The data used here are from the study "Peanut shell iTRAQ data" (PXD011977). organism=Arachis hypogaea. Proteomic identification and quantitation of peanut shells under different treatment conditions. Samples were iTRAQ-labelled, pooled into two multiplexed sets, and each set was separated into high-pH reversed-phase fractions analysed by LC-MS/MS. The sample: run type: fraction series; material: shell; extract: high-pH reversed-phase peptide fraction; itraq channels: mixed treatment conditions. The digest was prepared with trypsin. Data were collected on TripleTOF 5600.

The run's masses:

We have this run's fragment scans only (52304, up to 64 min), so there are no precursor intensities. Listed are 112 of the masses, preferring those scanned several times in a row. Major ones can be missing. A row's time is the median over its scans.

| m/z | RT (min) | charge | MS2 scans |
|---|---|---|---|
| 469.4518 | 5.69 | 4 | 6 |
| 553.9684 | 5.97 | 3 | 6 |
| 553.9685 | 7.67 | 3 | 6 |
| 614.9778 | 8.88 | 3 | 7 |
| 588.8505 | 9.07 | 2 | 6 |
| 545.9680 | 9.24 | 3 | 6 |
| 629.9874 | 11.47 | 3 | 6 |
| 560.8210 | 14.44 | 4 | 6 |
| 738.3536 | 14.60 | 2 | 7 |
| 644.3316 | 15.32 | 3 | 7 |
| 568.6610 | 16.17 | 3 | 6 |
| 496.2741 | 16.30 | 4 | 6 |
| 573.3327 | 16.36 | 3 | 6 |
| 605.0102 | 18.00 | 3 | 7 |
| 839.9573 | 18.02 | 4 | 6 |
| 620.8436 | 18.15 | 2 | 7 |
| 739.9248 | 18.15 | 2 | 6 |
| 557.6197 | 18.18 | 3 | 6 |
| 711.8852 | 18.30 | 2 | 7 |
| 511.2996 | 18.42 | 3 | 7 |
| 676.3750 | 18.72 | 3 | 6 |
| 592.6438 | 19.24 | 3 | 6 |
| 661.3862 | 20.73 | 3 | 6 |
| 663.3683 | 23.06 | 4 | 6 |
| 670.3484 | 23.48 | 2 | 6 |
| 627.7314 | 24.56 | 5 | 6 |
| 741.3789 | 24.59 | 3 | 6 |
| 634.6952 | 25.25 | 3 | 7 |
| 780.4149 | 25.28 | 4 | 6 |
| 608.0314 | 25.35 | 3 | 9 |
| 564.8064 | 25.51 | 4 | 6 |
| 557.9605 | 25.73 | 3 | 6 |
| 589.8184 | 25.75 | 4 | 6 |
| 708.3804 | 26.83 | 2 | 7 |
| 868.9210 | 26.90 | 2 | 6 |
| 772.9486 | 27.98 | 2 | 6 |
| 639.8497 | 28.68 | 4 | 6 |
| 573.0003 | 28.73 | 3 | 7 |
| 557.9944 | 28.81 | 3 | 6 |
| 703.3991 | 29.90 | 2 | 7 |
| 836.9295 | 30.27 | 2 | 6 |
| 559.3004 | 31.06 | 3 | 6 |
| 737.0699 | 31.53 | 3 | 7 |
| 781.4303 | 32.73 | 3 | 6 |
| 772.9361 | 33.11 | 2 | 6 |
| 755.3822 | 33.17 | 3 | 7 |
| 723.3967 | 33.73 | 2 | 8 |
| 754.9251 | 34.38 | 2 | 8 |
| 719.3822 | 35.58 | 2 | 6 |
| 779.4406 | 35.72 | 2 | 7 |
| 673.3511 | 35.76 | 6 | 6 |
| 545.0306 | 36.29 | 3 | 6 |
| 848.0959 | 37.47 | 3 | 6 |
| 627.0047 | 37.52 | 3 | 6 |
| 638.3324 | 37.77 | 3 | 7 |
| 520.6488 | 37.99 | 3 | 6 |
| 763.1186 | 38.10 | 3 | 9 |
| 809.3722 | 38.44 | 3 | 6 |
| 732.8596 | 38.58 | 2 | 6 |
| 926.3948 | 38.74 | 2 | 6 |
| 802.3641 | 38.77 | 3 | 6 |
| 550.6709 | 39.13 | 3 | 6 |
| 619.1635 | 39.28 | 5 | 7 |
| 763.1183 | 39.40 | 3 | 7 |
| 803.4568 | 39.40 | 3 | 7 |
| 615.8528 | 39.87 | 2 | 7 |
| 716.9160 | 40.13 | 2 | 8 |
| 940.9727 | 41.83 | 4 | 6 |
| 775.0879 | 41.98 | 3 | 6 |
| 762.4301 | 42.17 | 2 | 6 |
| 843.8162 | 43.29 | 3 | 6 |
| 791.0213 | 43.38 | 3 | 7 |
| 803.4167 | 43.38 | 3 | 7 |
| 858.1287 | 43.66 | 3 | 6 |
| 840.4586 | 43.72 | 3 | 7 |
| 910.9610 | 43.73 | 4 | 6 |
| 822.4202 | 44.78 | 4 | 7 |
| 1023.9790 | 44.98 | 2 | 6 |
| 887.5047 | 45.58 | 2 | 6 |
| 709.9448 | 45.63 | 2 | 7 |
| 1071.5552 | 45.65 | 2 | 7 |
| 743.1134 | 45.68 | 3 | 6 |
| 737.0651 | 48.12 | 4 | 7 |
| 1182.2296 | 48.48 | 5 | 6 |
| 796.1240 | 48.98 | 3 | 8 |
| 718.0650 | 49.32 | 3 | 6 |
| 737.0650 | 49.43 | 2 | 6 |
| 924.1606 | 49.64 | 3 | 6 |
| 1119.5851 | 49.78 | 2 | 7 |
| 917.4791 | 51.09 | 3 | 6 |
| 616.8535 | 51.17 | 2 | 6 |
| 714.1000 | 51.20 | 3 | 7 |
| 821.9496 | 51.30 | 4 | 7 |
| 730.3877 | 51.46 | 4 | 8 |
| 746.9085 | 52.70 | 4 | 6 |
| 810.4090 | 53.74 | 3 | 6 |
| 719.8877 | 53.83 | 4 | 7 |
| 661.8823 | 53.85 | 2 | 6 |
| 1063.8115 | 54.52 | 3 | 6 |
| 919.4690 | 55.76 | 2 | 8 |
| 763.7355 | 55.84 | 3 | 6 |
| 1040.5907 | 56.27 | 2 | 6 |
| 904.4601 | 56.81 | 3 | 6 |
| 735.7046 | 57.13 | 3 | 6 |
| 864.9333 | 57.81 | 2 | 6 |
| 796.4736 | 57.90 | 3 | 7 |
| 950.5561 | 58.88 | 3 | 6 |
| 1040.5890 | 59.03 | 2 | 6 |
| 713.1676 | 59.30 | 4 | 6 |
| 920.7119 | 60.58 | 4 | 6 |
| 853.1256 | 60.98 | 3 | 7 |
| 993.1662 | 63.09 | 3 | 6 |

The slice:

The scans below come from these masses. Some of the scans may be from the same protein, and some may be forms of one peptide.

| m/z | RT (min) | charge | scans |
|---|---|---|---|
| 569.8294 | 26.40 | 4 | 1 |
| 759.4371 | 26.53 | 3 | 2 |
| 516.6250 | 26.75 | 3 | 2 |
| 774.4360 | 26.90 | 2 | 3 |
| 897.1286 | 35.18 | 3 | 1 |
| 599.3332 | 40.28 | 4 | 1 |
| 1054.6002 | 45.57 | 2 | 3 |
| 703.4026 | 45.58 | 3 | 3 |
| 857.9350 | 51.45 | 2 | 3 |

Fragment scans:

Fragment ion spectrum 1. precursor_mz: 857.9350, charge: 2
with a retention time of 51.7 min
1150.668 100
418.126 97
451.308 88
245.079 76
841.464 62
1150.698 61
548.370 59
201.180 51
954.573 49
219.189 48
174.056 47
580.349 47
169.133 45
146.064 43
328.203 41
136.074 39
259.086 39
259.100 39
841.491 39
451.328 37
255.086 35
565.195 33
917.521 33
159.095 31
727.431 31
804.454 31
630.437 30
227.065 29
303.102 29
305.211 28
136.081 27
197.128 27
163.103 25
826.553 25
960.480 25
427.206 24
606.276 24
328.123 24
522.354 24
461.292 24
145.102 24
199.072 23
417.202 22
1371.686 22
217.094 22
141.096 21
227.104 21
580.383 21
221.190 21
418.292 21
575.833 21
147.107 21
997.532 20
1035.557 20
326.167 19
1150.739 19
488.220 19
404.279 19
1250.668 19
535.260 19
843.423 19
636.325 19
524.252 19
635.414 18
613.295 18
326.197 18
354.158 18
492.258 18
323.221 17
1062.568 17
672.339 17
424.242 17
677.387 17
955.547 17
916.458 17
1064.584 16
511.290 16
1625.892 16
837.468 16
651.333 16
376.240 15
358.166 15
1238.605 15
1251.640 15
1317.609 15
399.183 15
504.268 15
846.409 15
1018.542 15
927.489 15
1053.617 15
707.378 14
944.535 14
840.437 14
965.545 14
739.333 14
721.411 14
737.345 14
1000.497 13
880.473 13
Interpretation: [Acetyl]-MEDFPVINFEK[iTRAQ8plex] (confident, 99%)
Source protein: aminocyclopropanecarboxylate oxidase (Ahy_B07g088238, A0A444YDZ3)
Peak annotations:
| m/z | ion |
|---|---|
| 146.06 | a1 |
| 174.06 | b1 |
| 303.10 | b2 |
| 305.21 | tag ion |
| 418.13 | b3 |
| 451.31 | y1 |
| 565.20 | b4 |
| 575.83 | y7++ |
| 580.35 | y2 |
| 727.43 | y3 |
| 841.46 | y4 |
| 954.57 | y5 |
| 1053.62 | y6 |
| 1150.67 | y7 |

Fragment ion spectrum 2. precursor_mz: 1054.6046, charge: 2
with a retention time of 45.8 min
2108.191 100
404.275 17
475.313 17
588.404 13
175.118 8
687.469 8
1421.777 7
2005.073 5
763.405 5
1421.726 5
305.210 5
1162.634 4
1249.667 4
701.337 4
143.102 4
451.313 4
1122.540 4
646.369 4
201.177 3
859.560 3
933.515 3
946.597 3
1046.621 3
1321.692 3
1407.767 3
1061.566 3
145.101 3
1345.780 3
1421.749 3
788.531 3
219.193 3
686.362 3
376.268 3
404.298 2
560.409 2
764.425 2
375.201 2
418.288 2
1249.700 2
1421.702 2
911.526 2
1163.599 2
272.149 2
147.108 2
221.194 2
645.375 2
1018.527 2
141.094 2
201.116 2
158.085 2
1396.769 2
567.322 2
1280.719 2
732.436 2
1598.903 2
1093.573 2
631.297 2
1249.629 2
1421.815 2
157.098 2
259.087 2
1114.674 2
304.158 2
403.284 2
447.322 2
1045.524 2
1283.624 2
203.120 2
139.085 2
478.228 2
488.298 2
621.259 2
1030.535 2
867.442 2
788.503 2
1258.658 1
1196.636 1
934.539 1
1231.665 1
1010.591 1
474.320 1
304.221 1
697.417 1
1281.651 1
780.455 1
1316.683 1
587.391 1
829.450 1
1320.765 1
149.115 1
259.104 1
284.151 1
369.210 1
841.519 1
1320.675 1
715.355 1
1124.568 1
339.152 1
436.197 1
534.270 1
Interpretation: [iTRAQ8plex]-VAIVTASTQGIGFAIAER (confident, 99%)
Source protein: Tropinone reductase-like 3 (Ahy_B01g056088, A0A445AY07)
Peak annotations:
| m/z | ion |
|---|---|
| 175.12 | y1 |
| 304.16 | y2 |
| 305.21 | tag ion |
| 375.20 | y3 |
| 404.28 | b1 |
| 447.32 | a2 |
| 475.31 | b2 |
| 560.41 | a3 |
| 588.40 | b3 |
| 687.47 | b4 |
| 763.41 | y7 |
| 788.53 | b5 |
| 859.56 | b6 |
| 933.52 | y9 |
| 946.60 | b7 |
| 1061.57 | y10 |
| 1162.63 | y11 |
| 1231.67 | y12-H2O |
| 1249.67 | y12 |
| 1320.68 | y13 |
| 1345.78 | b11 |
| 1421.75 | y14 |
| 2108.19 | parent |

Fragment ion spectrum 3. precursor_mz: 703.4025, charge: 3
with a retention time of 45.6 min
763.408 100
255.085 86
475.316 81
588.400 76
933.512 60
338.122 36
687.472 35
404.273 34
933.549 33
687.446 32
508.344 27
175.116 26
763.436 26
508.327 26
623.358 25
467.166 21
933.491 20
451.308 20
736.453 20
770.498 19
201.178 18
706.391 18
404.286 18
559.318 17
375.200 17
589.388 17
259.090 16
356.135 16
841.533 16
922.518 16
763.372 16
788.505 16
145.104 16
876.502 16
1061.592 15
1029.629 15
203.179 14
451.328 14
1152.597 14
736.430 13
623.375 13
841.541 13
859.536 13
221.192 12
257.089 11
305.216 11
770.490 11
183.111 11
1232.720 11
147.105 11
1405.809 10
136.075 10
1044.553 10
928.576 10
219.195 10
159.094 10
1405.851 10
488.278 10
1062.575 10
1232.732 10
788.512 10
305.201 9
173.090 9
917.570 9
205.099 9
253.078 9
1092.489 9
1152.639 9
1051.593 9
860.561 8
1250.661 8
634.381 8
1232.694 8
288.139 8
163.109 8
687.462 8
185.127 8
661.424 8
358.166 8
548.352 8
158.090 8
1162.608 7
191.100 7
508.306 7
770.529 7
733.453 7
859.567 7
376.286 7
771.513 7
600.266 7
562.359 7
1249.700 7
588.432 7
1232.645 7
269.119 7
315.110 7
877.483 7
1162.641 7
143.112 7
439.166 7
The same neutral mass as scan 2, in a different charge state and at about the same time. Shared peaks include scan 2's b3, b4, b6, y1, y3, y7, y9 and y11.
Interpretation: [iTRAQ8plex]-VAIVTASTQGIGFAIAER (confident, 99%)
Source protein: Tropinone reductase-like 3 (Ahy_B01g056088, A0A445AY07)
Peak annotations:
| m/z | ion |
|---|---|
| 158.09 | y1-NH3 |
| 175.12 | y1 |
| 358.17 | y3-NH3 |
| 375.20 | y3 |
| 376.29 | a1 |
| 404.29 | b1 |
| 475.32 | b2 |
| 488.28 | y4 |
| 559.32 | y5 |
| 588.40 | b3 |
| 687.47 | b4 |
| 706.39 | y6 |
| 763.41 | y7 |
| 770.50 | b5-H2O |
| 788.51 | b5 |
| 841.54 | b6-H2O |
| 859.57 | b6 |
| 876.50 | y8 |
| 928.58 | b7-H2O |
| 933.51 | y9 |
| 1029.63 | b8-H2O |
| 1044.55 | y10-NH3 |
| 1061.59 | y10 |
| 1162.61 | y11 |
| 1232.65 | y12-NH3 |
| 1232.72 | b10 |

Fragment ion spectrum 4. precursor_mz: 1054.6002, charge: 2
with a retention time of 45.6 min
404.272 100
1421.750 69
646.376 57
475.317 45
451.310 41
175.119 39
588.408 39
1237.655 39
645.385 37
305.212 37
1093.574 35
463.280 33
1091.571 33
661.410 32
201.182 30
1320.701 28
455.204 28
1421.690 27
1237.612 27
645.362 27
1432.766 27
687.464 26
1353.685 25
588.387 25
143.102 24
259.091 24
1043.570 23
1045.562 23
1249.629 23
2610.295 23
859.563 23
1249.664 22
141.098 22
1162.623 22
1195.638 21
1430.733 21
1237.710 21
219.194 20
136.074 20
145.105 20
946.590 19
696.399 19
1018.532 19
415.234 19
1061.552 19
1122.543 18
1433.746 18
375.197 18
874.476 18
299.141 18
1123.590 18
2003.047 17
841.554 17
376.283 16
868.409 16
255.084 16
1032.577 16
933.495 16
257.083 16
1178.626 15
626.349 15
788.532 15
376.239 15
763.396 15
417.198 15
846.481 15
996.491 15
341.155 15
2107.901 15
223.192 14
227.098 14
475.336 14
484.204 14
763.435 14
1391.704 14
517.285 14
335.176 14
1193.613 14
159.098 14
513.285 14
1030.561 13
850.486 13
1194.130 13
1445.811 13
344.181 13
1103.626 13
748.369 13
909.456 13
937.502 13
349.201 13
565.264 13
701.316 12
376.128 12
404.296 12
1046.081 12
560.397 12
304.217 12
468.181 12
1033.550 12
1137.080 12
The same neutral mass as scan 3, in a different charge state and at about the same time. The peaks in common include that scan's b2, b3, b4, b6, y1, y3, y7 and y11.
Interpretation: [iTRAQ8plex]-VAIVTASTQGIGFAIAER (confident, 99%)
Source protein: Tropinone reductase-like 3 (Ahy_B01g056088, A0A445AY07)
Peak annotations:
| m/z | ion |
|---|---|
| 175.12 | y1 |
| 305.21 | tag ion |
| 375.20 | y3 |
| 376.28 | a1 |
| 475.32 | b2 |
| 560.40 | a3 |
| 588.41 | b3 |
| 687.46 | b4 |
| 763.40 | y7 |
| 788.53 | b5 |
| 841.55 | b6-H2O |
| 859.56 | b6 |
| 946.59 | b7 |
| 1043.57 | y10-H2O |
| 1046.08 | parent-NH3++ |
| 1162.62 | y11 |
| 1249.66 | y12 |
| 1320.70 | y13 |
| 1421.75 | y14 |

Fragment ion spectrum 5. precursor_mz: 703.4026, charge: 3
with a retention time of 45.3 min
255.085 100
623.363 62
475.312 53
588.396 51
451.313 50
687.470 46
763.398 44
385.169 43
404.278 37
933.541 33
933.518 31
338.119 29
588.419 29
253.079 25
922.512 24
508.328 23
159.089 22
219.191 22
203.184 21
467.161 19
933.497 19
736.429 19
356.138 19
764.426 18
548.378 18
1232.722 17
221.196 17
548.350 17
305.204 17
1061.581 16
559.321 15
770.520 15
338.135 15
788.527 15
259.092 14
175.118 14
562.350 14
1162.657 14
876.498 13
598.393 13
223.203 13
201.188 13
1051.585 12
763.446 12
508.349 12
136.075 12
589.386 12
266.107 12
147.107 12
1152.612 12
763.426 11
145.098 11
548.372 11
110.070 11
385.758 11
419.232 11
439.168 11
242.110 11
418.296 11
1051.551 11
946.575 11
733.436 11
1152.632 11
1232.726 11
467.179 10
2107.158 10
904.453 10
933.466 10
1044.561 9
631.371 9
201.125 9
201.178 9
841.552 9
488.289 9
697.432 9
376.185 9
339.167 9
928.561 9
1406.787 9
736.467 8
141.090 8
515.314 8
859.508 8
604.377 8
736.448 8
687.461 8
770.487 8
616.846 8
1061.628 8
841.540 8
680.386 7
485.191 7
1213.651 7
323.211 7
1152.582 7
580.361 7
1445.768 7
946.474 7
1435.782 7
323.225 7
Same neutral mass as scan 4, at another charge and at about the same time. Shared peaks include that scan's b2, b3, b4, b5, b7, y1 and y7.
Interpretation: [iTRAQ8plex]-VAIVTASTQGIGFAIAER (confident, 99%)
Source protein: Tropinone reductase-like 3 (Ahy_B01g056088, A0A445AY07)
Peak annotations:
| m/z | ion |
|---|---|
| 175.12 | y1 |
| 404.28 | b1 |
| 475.31 | b2 |
| 488.29 | y4 |
| 559.32 | y5 |
| 588.40 | b3 |
| 687.47 | b4 |
| 763.40 | y7 |
| 770.52 | b5-H2O |
| 788.53 | b5 |
| 841.54 | b6-H2O |
| 876.50 | y8 |
| 928.56 | b7-H2O |
| 933.52 | y9 |
| 946.58 | b7 |
| 1044.56 | y10-NH3 |
| 1061.58 | y10 |
| 1232.72 | b10 |

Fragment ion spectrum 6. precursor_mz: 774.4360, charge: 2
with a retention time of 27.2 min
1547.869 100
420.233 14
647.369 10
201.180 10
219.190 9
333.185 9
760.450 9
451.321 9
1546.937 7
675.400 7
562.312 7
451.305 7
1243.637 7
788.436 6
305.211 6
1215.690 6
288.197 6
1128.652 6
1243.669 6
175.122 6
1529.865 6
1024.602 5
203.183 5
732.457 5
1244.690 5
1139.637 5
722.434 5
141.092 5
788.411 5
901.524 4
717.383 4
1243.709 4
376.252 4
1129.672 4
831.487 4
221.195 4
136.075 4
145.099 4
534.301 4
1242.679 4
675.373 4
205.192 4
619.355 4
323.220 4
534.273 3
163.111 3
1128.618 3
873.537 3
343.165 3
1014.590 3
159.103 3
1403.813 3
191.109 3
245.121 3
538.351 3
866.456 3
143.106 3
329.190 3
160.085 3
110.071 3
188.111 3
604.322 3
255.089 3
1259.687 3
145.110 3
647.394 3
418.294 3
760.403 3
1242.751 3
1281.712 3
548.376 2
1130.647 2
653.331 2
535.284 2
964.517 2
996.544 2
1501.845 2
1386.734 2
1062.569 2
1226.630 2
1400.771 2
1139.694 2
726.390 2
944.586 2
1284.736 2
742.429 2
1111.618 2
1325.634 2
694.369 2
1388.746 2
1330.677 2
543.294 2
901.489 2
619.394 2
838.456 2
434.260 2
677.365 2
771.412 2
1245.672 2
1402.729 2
Interpretation: [iTRAQ8plex]-DNLIALGVDASR (confident, 99%)
Source protein: beta-ketoacyl-[acyl-carrier-protein] synthase III (KASIII-1, D8KXZ1)
Peak annotations:
| m/z | ion |
|---|---|
| 175.12 | y1 |
| 245.12 | y2-NH3 |
| 305.21 | tag ion |
| 333.19 | y3 |
| 420.23 | b1 |
| 534.27 | b2 |
| 647.37 | b3 |
| 717.38 | y7 |
| 732.46 | a4 |
| 742.43 | b4-H2O |
| 760.45 | b4 |
| 771.41 | y8-NH3 |
| 788.44 | y8 |
| 831.49 | b5 |
| 901.52 | y9 |
| 944.59 | b6 |
| 1014.59 | y10 |
| 1111.62 | y11-NH3 |
| 1128.65 | y11 |
| 1215.69 | b9 |
| 1547.87 | parent |

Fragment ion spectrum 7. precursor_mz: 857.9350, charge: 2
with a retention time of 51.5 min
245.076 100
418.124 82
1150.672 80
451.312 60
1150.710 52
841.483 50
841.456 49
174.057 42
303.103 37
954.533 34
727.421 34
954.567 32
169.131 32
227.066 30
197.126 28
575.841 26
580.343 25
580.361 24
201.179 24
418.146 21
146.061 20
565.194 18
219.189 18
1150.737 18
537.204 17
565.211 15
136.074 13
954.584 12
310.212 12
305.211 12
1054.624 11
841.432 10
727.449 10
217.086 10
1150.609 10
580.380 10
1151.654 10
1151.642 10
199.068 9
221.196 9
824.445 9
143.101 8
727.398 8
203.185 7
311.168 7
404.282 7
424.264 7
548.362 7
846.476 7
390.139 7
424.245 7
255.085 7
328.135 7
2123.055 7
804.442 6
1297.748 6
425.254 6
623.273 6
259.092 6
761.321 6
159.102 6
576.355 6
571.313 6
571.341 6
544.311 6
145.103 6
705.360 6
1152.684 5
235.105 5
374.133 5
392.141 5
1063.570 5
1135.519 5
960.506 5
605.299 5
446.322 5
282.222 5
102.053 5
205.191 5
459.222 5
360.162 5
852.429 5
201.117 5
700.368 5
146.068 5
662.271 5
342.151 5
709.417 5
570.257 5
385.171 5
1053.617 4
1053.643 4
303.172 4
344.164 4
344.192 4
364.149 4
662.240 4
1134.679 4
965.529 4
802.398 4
The same precursor as scan 1 and at about the same time. The peaks in common include that scan's y1, y2, y3, y4, y5, y6, y7 and y7++.
Interpretation: [Acetyl]-MEDFPVINFEK[iTRAQ8plex] (confident, 99%)
Source protein: aminocyclopropanecarboxylate oxidase (Ahy_B07g088238, A0A444YDZ3)
Peak annotations:
| m/z | ion |
|---|---|
| 146.06 | a1 |
| 174.06 | b1 |
| 303.10 | b2 |
| 305.21 | tag ion |
| 310.21 | internal-PVI |
| 374.13 | internal-EDF-H2O |
| 390.14 | a3 |
| 392.14 | internal-EDF |
| 418.12 | b3 |
| 451.31 | y1 |
| 459.22 | internal-DFPV |
| 565.19 | b4 |
| 575.84 | y7++ |
| 580.36 | y2 |
| 662.24 | b5 |
| 700.37 | internal-PVINFE |
| 709.42 | y3-H2O |
| 727.42 | y3 |
| 761.32 | b6 |
| 824.45 | y4-NH3 |
| 841.48 | y4 |
| 954.57 | y5 |
| 1053.62 | y6 |
| 1135.52 | b9 |
| 1150.67 | y7 |
| 1297.75 | y8 |

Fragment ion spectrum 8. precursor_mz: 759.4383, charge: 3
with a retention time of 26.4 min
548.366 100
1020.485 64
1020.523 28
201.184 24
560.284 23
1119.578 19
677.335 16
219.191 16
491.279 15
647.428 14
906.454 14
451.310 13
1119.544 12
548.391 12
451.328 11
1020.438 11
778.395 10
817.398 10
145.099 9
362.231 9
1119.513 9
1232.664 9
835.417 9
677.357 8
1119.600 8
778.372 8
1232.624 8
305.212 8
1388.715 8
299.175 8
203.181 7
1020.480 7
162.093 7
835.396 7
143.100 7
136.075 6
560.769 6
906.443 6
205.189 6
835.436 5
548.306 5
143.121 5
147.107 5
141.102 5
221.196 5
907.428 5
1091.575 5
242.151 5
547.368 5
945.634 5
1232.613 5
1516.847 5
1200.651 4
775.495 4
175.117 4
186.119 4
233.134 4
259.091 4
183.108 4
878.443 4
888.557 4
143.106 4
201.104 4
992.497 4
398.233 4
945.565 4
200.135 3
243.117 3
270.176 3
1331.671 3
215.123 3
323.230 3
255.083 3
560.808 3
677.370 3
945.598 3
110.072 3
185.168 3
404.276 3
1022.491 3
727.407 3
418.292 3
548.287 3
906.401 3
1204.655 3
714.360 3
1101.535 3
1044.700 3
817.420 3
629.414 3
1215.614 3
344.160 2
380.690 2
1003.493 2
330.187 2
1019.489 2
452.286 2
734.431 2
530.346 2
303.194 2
Interpretation: [iTRAQ8plex]-GEGETGANVLVGIQVPK[iTRAQ8plex] (confident, 99%)
Source protein: Threonine dehydratase (Ahy_A02g005563, A0A445E735)
Peak annotations:
| m/z | ion |
|---|---|
| 305.21 | tag ion |
| 362.23 | b1 |
| 451.31 | y1 |
| 491.28 | b2 |
| 548.31 | b3 |
| 548.37 | y2 |
| 647.43 | y3 |
| 677.34 | b4 |
| 775.50 | y4 |
| 778.40 | b5 |
| 817.40 | b6-H2O |
| 835.42 | b6 |
| 878.44 | a7 |
| 906.44 | b7 |
| 945.60 | y6 |
| 1020.49 | b8 |
| 1101.54 | b9-H2O |
| 1119.54 | b9 |
| 1215.61 | b10-NH3 |
| 1232.62 | b10 |
| 1388.72 | b12 |

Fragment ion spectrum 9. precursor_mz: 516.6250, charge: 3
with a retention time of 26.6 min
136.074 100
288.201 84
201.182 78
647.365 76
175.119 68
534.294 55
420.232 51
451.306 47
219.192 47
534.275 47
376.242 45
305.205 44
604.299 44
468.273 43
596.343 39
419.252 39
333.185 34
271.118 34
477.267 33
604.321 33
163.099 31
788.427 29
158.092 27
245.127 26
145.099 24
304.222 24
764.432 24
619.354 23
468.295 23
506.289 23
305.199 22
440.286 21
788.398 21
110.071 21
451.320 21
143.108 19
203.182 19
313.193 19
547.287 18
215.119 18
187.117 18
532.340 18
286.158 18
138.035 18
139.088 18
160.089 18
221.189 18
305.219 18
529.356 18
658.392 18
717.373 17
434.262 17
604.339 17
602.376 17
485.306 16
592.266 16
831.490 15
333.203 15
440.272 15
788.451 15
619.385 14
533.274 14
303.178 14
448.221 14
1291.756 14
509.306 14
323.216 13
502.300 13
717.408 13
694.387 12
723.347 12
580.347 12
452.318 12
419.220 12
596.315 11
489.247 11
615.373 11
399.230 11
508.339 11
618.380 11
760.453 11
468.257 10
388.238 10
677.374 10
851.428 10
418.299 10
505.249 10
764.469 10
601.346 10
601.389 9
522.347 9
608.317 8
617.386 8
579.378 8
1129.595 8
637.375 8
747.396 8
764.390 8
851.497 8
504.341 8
The same neutral mass as scan 6, in a different charge state. Shared peaks include scan 6's b1, b2, b3, b4, b5, y1, y3 and y8.
Interpretation: [iTRAQ8plex]-DNLIALGVDASR (confident, 99%)
Source protein: beta-ketoacyl-[acyl-carrier-protein] synthase III (KASIII-1, D8KXZ1)
Peak annotations:
| m/z | ion |
|---|---|
| 158.09 | y1-NH3 |
| 175.12 | y1 |
| 245.13 | y2-NH3 |
| 333.19 | y3 |
| 420.23 | b1 |
| 448.22 | y4 |
| 506.29 | a2 |
| 534.28 | b2 |
| 547.29 | y5 |
| 604.30 | y6 |
| 647.37 | b3 |
| 760.45 | b4 |
| 788.43 | y8 |
| 831.49 | b5 |

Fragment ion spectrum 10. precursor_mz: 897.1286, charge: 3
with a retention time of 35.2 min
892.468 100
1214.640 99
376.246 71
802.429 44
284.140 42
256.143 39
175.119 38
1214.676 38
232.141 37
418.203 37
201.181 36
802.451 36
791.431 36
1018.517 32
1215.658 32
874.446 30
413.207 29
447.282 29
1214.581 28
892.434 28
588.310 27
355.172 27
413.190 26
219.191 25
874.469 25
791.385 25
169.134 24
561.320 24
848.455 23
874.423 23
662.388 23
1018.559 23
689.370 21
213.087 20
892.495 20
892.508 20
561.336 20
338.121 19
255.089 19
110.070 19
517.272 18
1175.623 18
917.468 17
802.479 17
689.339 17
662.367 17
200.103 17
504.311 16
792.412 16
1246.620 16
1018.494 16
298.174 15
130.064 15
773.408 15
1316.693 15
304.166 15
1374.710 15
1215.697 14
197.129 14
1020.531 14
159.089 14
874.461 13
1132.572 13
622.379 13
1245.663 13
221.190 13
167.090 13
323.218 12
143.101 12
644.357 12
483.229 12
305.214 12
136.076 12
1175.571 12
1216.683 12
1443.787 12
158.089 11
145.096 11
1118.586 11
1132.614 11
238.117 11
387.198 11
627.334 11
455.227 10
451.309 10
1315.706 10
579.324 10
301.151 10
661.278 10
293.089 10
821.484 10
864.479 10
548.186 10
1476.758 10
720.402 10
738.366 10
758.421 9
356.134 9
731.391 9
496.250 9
Interpretation: [iTRAQ8plex]-AAGGTETPWAQTPVTDLTAVGEGR (confident, 99%)
Source protein: Ubiquitin-like domain-containing protein (Ahy_A03g011105, A0A445DPL4)
Peak annotations:
| m/z | ion |
|---|---|
| 159.09 | imm. W |
| 175.12 | y1 |
| 232.14 | y2 |
| 298.17 | internal-TPV |
| 301.15 | internal-AQT |
| 305.21 | tag ion |
| 376.25 | b1 |
| 418.20 | y4 |
| 447.28 | b2 |
| 504.31 | b3 |
| 517.27 | y5 |
| 561.34 | b4 |
| 588.31 | y6 |
| 627.33 | internal-PVTDLT |
| 644.36 | b5-H2O |
| 662.37 | b5 |
| 689.37 | y7 |
| 773.41 | b6-H2O |
| 791.43 | b6 |
| 802.45 | y8 |
| 864.48 | a7 |
| 874.46 | b7-H2O |
| 892.47 | b7 |
| 917.47 | y9 |
| 1018.52 | y10 |
| 1175.62 | b9 |
| 1214.64 | y12 |
| 1246.62 | b10 |
| 1315.71 | y13 |
| 1374.71 | b11 |

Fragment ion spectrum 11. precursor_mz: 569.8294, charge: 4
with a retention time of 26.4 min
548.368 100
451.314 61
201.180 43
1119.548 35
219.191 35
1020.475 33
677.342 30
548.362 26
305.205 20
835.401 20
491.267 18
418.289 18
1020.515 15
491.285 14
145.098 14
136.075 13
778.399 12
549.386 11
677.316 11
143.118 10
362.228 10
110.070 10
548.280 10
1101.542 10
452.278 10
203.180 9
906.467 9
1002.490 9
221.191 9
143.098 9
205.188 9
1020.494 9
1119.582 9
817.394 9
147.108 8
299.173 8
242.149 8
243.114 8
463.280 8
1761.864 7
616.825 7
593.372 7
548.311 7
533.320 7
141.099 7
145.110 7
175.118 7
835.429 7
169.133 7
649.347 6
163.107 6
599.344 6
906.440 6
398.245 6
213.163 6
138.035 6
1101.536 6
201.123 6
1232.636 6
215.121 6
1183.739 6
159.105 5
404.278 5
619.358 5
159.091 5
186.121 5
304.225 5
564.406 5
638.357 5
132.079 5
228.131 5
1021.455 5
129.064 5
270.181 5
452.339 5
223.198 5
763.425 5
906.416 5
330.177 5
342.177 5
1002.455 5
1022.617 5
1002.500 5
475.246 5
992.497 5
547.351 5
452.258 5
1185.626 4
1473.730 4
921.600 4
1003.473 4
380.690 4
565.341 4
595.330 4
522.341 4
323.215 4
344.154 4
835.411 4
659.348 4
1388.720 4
Same neutral mass as scan 8, in a different charge state and at about the same time. Shared peaks include that scan's b6, b7, b8, b9, b10, b12, y1 and y2.
Interpretation: [iTRAQ8plex]-GEGETGANVLVGIQVPK[iTRAQ8plex] (confident, 99%)
Source protein: Threonine dehydratase (Ahy_A02g005563, A0A445E735)
Peak annotations:
| m/z | ion |
|---|---|
| 270.18 | internal-LVG |
| 342.18 | internal-GANV |
| 344.15 | internal-TGAN |
| 362.23 | b1 |
| 451.31 | y1 |
| 463.28 | a2 |
| 491.29 | b2 |
| 548.37 | y2 |
| 649.35 | a4 |
| 677.34 | b4 |
| 778.40 | b5 |
| 817.39 | b6-H2O |
| 835.41 | b6 |
| 906.44 | b7 |
| 992.50 | a8 |
| 1002.49 | b8-H2O |
| 1003.47 | b8-NH3 |
| 1020.49 | b8 |
| 1101.54 | b9-H2O |
| 1119.55 | b9 |
| 1232.64 | b10 |
| 1388.72 | b12 |

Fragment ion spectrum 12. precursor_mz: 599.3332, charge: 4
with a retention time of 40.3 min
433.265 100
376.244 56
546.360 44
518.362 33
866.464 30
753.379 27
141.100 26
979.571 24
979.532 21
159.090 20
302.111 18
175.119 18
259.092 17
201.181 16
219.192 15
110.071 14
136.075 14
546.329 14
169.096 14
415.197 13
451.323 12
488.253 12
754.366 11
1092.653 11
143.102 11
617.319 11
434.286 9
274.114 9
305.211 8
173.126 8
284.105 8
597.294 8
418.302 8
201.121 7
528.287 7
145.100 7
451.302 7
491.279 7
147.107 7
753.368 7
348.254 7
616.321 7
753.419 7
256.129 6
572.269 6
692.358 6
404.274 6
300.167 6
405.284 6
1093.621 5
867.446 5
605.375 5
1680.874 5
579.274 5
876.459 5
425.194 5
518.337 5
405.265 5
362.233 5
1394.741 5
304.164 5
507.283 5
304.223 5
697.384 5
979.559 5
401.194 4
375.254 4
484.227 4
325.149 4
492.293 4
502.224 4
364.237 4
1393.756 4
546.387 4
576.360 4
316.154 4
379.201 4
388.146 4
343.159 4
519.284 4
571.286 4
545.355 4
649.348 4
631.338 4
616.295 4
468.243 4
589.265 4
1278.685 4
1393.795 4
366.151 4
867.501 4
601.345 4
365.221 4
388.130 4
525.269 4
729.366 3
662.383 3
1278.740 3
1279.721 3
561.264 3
Interpretation: [iTRAQ8plex]-AGLPASSIDWLLLHQANQR (confident, 99%)
Source protein: beta-ketoacyl-[acyl-carrier-protein] synthase III (KASIII-1, D8KXZ1)
Peak annotations:
| m/z | ion |
|---|---|
| 110.07 | imm. H |
| 159.09 | imm. W |
| 169.10 | internal-PA |
| 175.12 | y1 |
| 201.12 | internal-SI |
| 256.13 | internal-PAS |
| 300.17 | internal-WL |
| 302.11 | internal-DW |
| 305.21 | tag ion |
| 343.16 | internal-PASS |
| 348.25 | a1 |
| 376.24 | b1 |
| 405.28 | a2 |
| 415.20 | internal-IDW |
| 433.27 | b2 |
| 488.25 | y4 |
| 492.29 | internal-LLHQ |
| 518.36 | a3 |
| 546.36 | b3 |
| 616.32 | y5 |
| 631.34 | y10-NH3++ |
| 697.38 | y11++ |
| 753.38 | y6 |
| 866.46 | y7 |
| 867.45 | y15-H2O++ |
| 876.46 | y15++ |
| 979.53 | y8 |
| 1278.69 | y10 |
| 1393.76 | y11 |
| 1680.87 | y14 |

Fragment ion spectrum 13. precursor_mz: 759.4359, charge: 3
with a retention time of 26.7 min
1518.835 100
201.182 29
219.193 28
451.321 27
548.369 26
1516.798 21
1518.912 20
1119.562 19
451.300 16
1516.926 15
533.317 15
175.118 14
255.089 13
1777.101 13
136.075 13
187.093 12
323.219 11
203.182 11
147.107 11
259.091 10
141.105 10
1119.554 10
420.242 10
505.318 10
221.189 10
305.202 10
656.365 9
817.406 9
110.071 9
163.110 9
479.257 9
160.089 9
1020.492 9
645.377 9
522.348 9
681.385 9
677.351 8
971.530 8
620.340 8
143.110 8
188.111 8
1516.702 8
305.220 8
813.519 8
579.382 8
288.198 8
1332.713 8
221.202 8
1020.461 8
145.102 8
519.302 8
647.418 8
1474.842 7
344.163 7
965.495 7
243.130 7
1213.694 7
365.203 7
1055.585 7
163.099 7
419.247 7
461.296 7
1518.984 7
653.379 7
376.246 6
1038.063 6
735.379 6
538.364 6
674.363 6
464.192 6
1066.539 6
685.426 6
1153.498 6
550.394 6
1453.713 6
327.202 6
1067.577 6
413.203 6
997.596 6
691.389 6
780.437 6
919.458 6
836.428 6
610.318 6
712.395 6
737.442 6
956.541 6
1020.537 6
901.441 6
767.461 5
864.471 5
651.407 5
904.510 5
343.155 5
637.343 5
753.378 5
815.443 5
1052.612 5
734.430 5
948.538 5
The same neutral mass as scan 11, in a different charge state and at about the same time. Recurring here: that scan's b4, b8, b9, y1 and y2.
Interpretation: [iTRAQ8plex]-GEGETGANVLVGIQVPK[iTRAQ8plex] (fairly confident, 90%)
Source protein: Threonine dehydratase (Ahy_A02g005563, A0A445E735)
Peak annotations:
| m/z | ion |
|---|---|
| 451.32 | y1 |
| 548.37 | y2 |
| 579.38 | y8++ |
| 677.35 | b4 |
| 817.41 | b6-H2O |
| 1020.49 | b8 |
| 1119.56 | b9 |

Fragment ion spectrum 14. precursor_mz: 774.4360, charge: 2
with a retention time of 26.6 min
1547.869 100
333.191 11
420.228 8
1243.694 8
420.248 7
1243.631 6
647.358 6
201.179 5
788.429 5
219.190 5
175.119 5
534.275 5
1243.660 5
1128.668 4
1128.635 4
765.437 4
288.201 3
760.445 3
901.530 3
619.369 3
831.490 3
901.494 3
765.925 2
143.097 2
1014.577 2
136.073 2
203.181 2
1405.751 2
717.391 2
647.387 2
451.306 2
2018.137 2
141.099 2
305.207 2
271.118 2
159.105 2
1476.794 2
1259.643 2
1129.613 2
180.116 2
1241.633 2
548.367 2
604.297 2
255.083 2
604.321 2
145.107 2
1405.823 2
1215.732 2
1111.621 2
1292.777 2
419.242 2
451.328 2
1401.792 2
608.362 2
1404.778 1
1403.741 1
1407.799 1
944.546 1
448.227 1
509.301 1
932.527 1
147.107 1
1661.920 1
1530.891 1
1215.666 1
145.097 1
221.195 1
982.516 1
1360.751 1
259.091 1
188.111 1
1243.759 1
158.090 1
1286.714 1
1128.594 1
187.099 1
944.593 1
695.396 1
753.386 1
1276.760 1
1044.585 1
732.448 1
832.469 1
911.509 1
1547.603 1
The same precursor as scan 6. The peaks in common include scan 6's b5, b9, y1, y3, y7, y8, y10 and y11.
Interpretation: [iTRAQ8plex]-DNLIALGVDASR (confident, 99%)
Source protein: beta-ketoacyl-[acyl-carrier-protein] synthase III (KASIII-1, D8KXZ1)
Peak annotations:
| m/z | ion |
|---|---|
| 158.09 | y1-NH3 |
| 175.12 | y1 |
| 333.19 | y3 |
| 420.25 | b1 |
| 534.28 | b2 |
| 604.30 | y6 |
| 619.37 | a3 |
| 647.36 | b3 |
| 717.39 | y7 |
| 732.45 | a4 |
| 760.45 | b4 |
| 765.44 | parent-H2O++ |
| 765.93 | parent-NH3++ |
| 788.43 | y8 |
| 831.49 | b5 |
| 901.49 | y9 |
| 1014.58 | y10 |
| 1111.62 | y11-NH3 |
| 1128.64 | y11 |
| 1215.67 | b9 |
| 1286.71 | b10 |
| 1547.87 | parent |

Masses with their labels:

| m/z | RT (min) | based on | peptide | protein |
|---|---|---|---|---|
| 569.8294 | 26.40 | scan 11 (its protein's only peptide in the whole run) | [iTRAQ8plex]-GEGETGANVLVGIQVPK[iTRAQ8plex] | Threonine dehydratase (A0A445E735) (rests on one peptide) |
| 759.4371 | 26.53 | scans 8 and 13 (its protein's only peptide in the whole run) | [iTRAQ8plex]-GEGETGANVLVGIQVPK[iTRAQ8plex] | Threonine dehydratase (A0A445E735) (rests on one peptide) |
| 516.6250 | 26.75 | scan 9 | [iTRAQ8plex]-DNLIALGVDASR | KASIII-1 |
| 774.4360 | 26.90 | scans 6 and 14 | [iTRAQ8plex]-DNLIALGVDASR | KASIII-1 |
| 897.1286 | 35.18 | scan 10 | [iTRAQ8plex]-AAGGTETPWAQTPVTDLTAVGEGR | Ubiquitin-like domain-containing protein (A0A445DPL4) |
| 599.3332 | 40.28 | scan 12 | [iTRAQ8plex]-AGLPASSIDWLLLHQANQR | KASIII-1 |
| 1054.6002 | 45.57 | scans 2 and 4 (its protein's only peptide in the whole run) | [iTRAQ8plex]-VAIVTASTQGIGFAIAER | Tropinone reductase-like 3 (A0A445AY07) (rests on one peptide) |
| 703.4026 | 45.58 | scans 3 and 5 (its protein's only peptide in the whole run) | [iTRAQ8plex]-VAIVTASTQGIGFAIAER | Tropinone reductase-like 3 (A0A445AY07) (rests on one peptide) |
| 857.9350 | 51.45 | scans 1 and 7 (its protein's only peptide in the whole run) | [Acetyl]-MEDFPVINFEK[iTRAQ8plex] | aminocyclopropanecarboxylate oxidase (A0A444YDZ3) (rests on one peptide) |

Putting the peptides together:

- Scans 6, 9, 12 and 14: 2 peptides of beta-ketoacyl-[acyl-carrier-protein] synthase III (KASIII-1, D8KXZ1). These scans cover residues 114-125 and 314-332 of its 401 residues.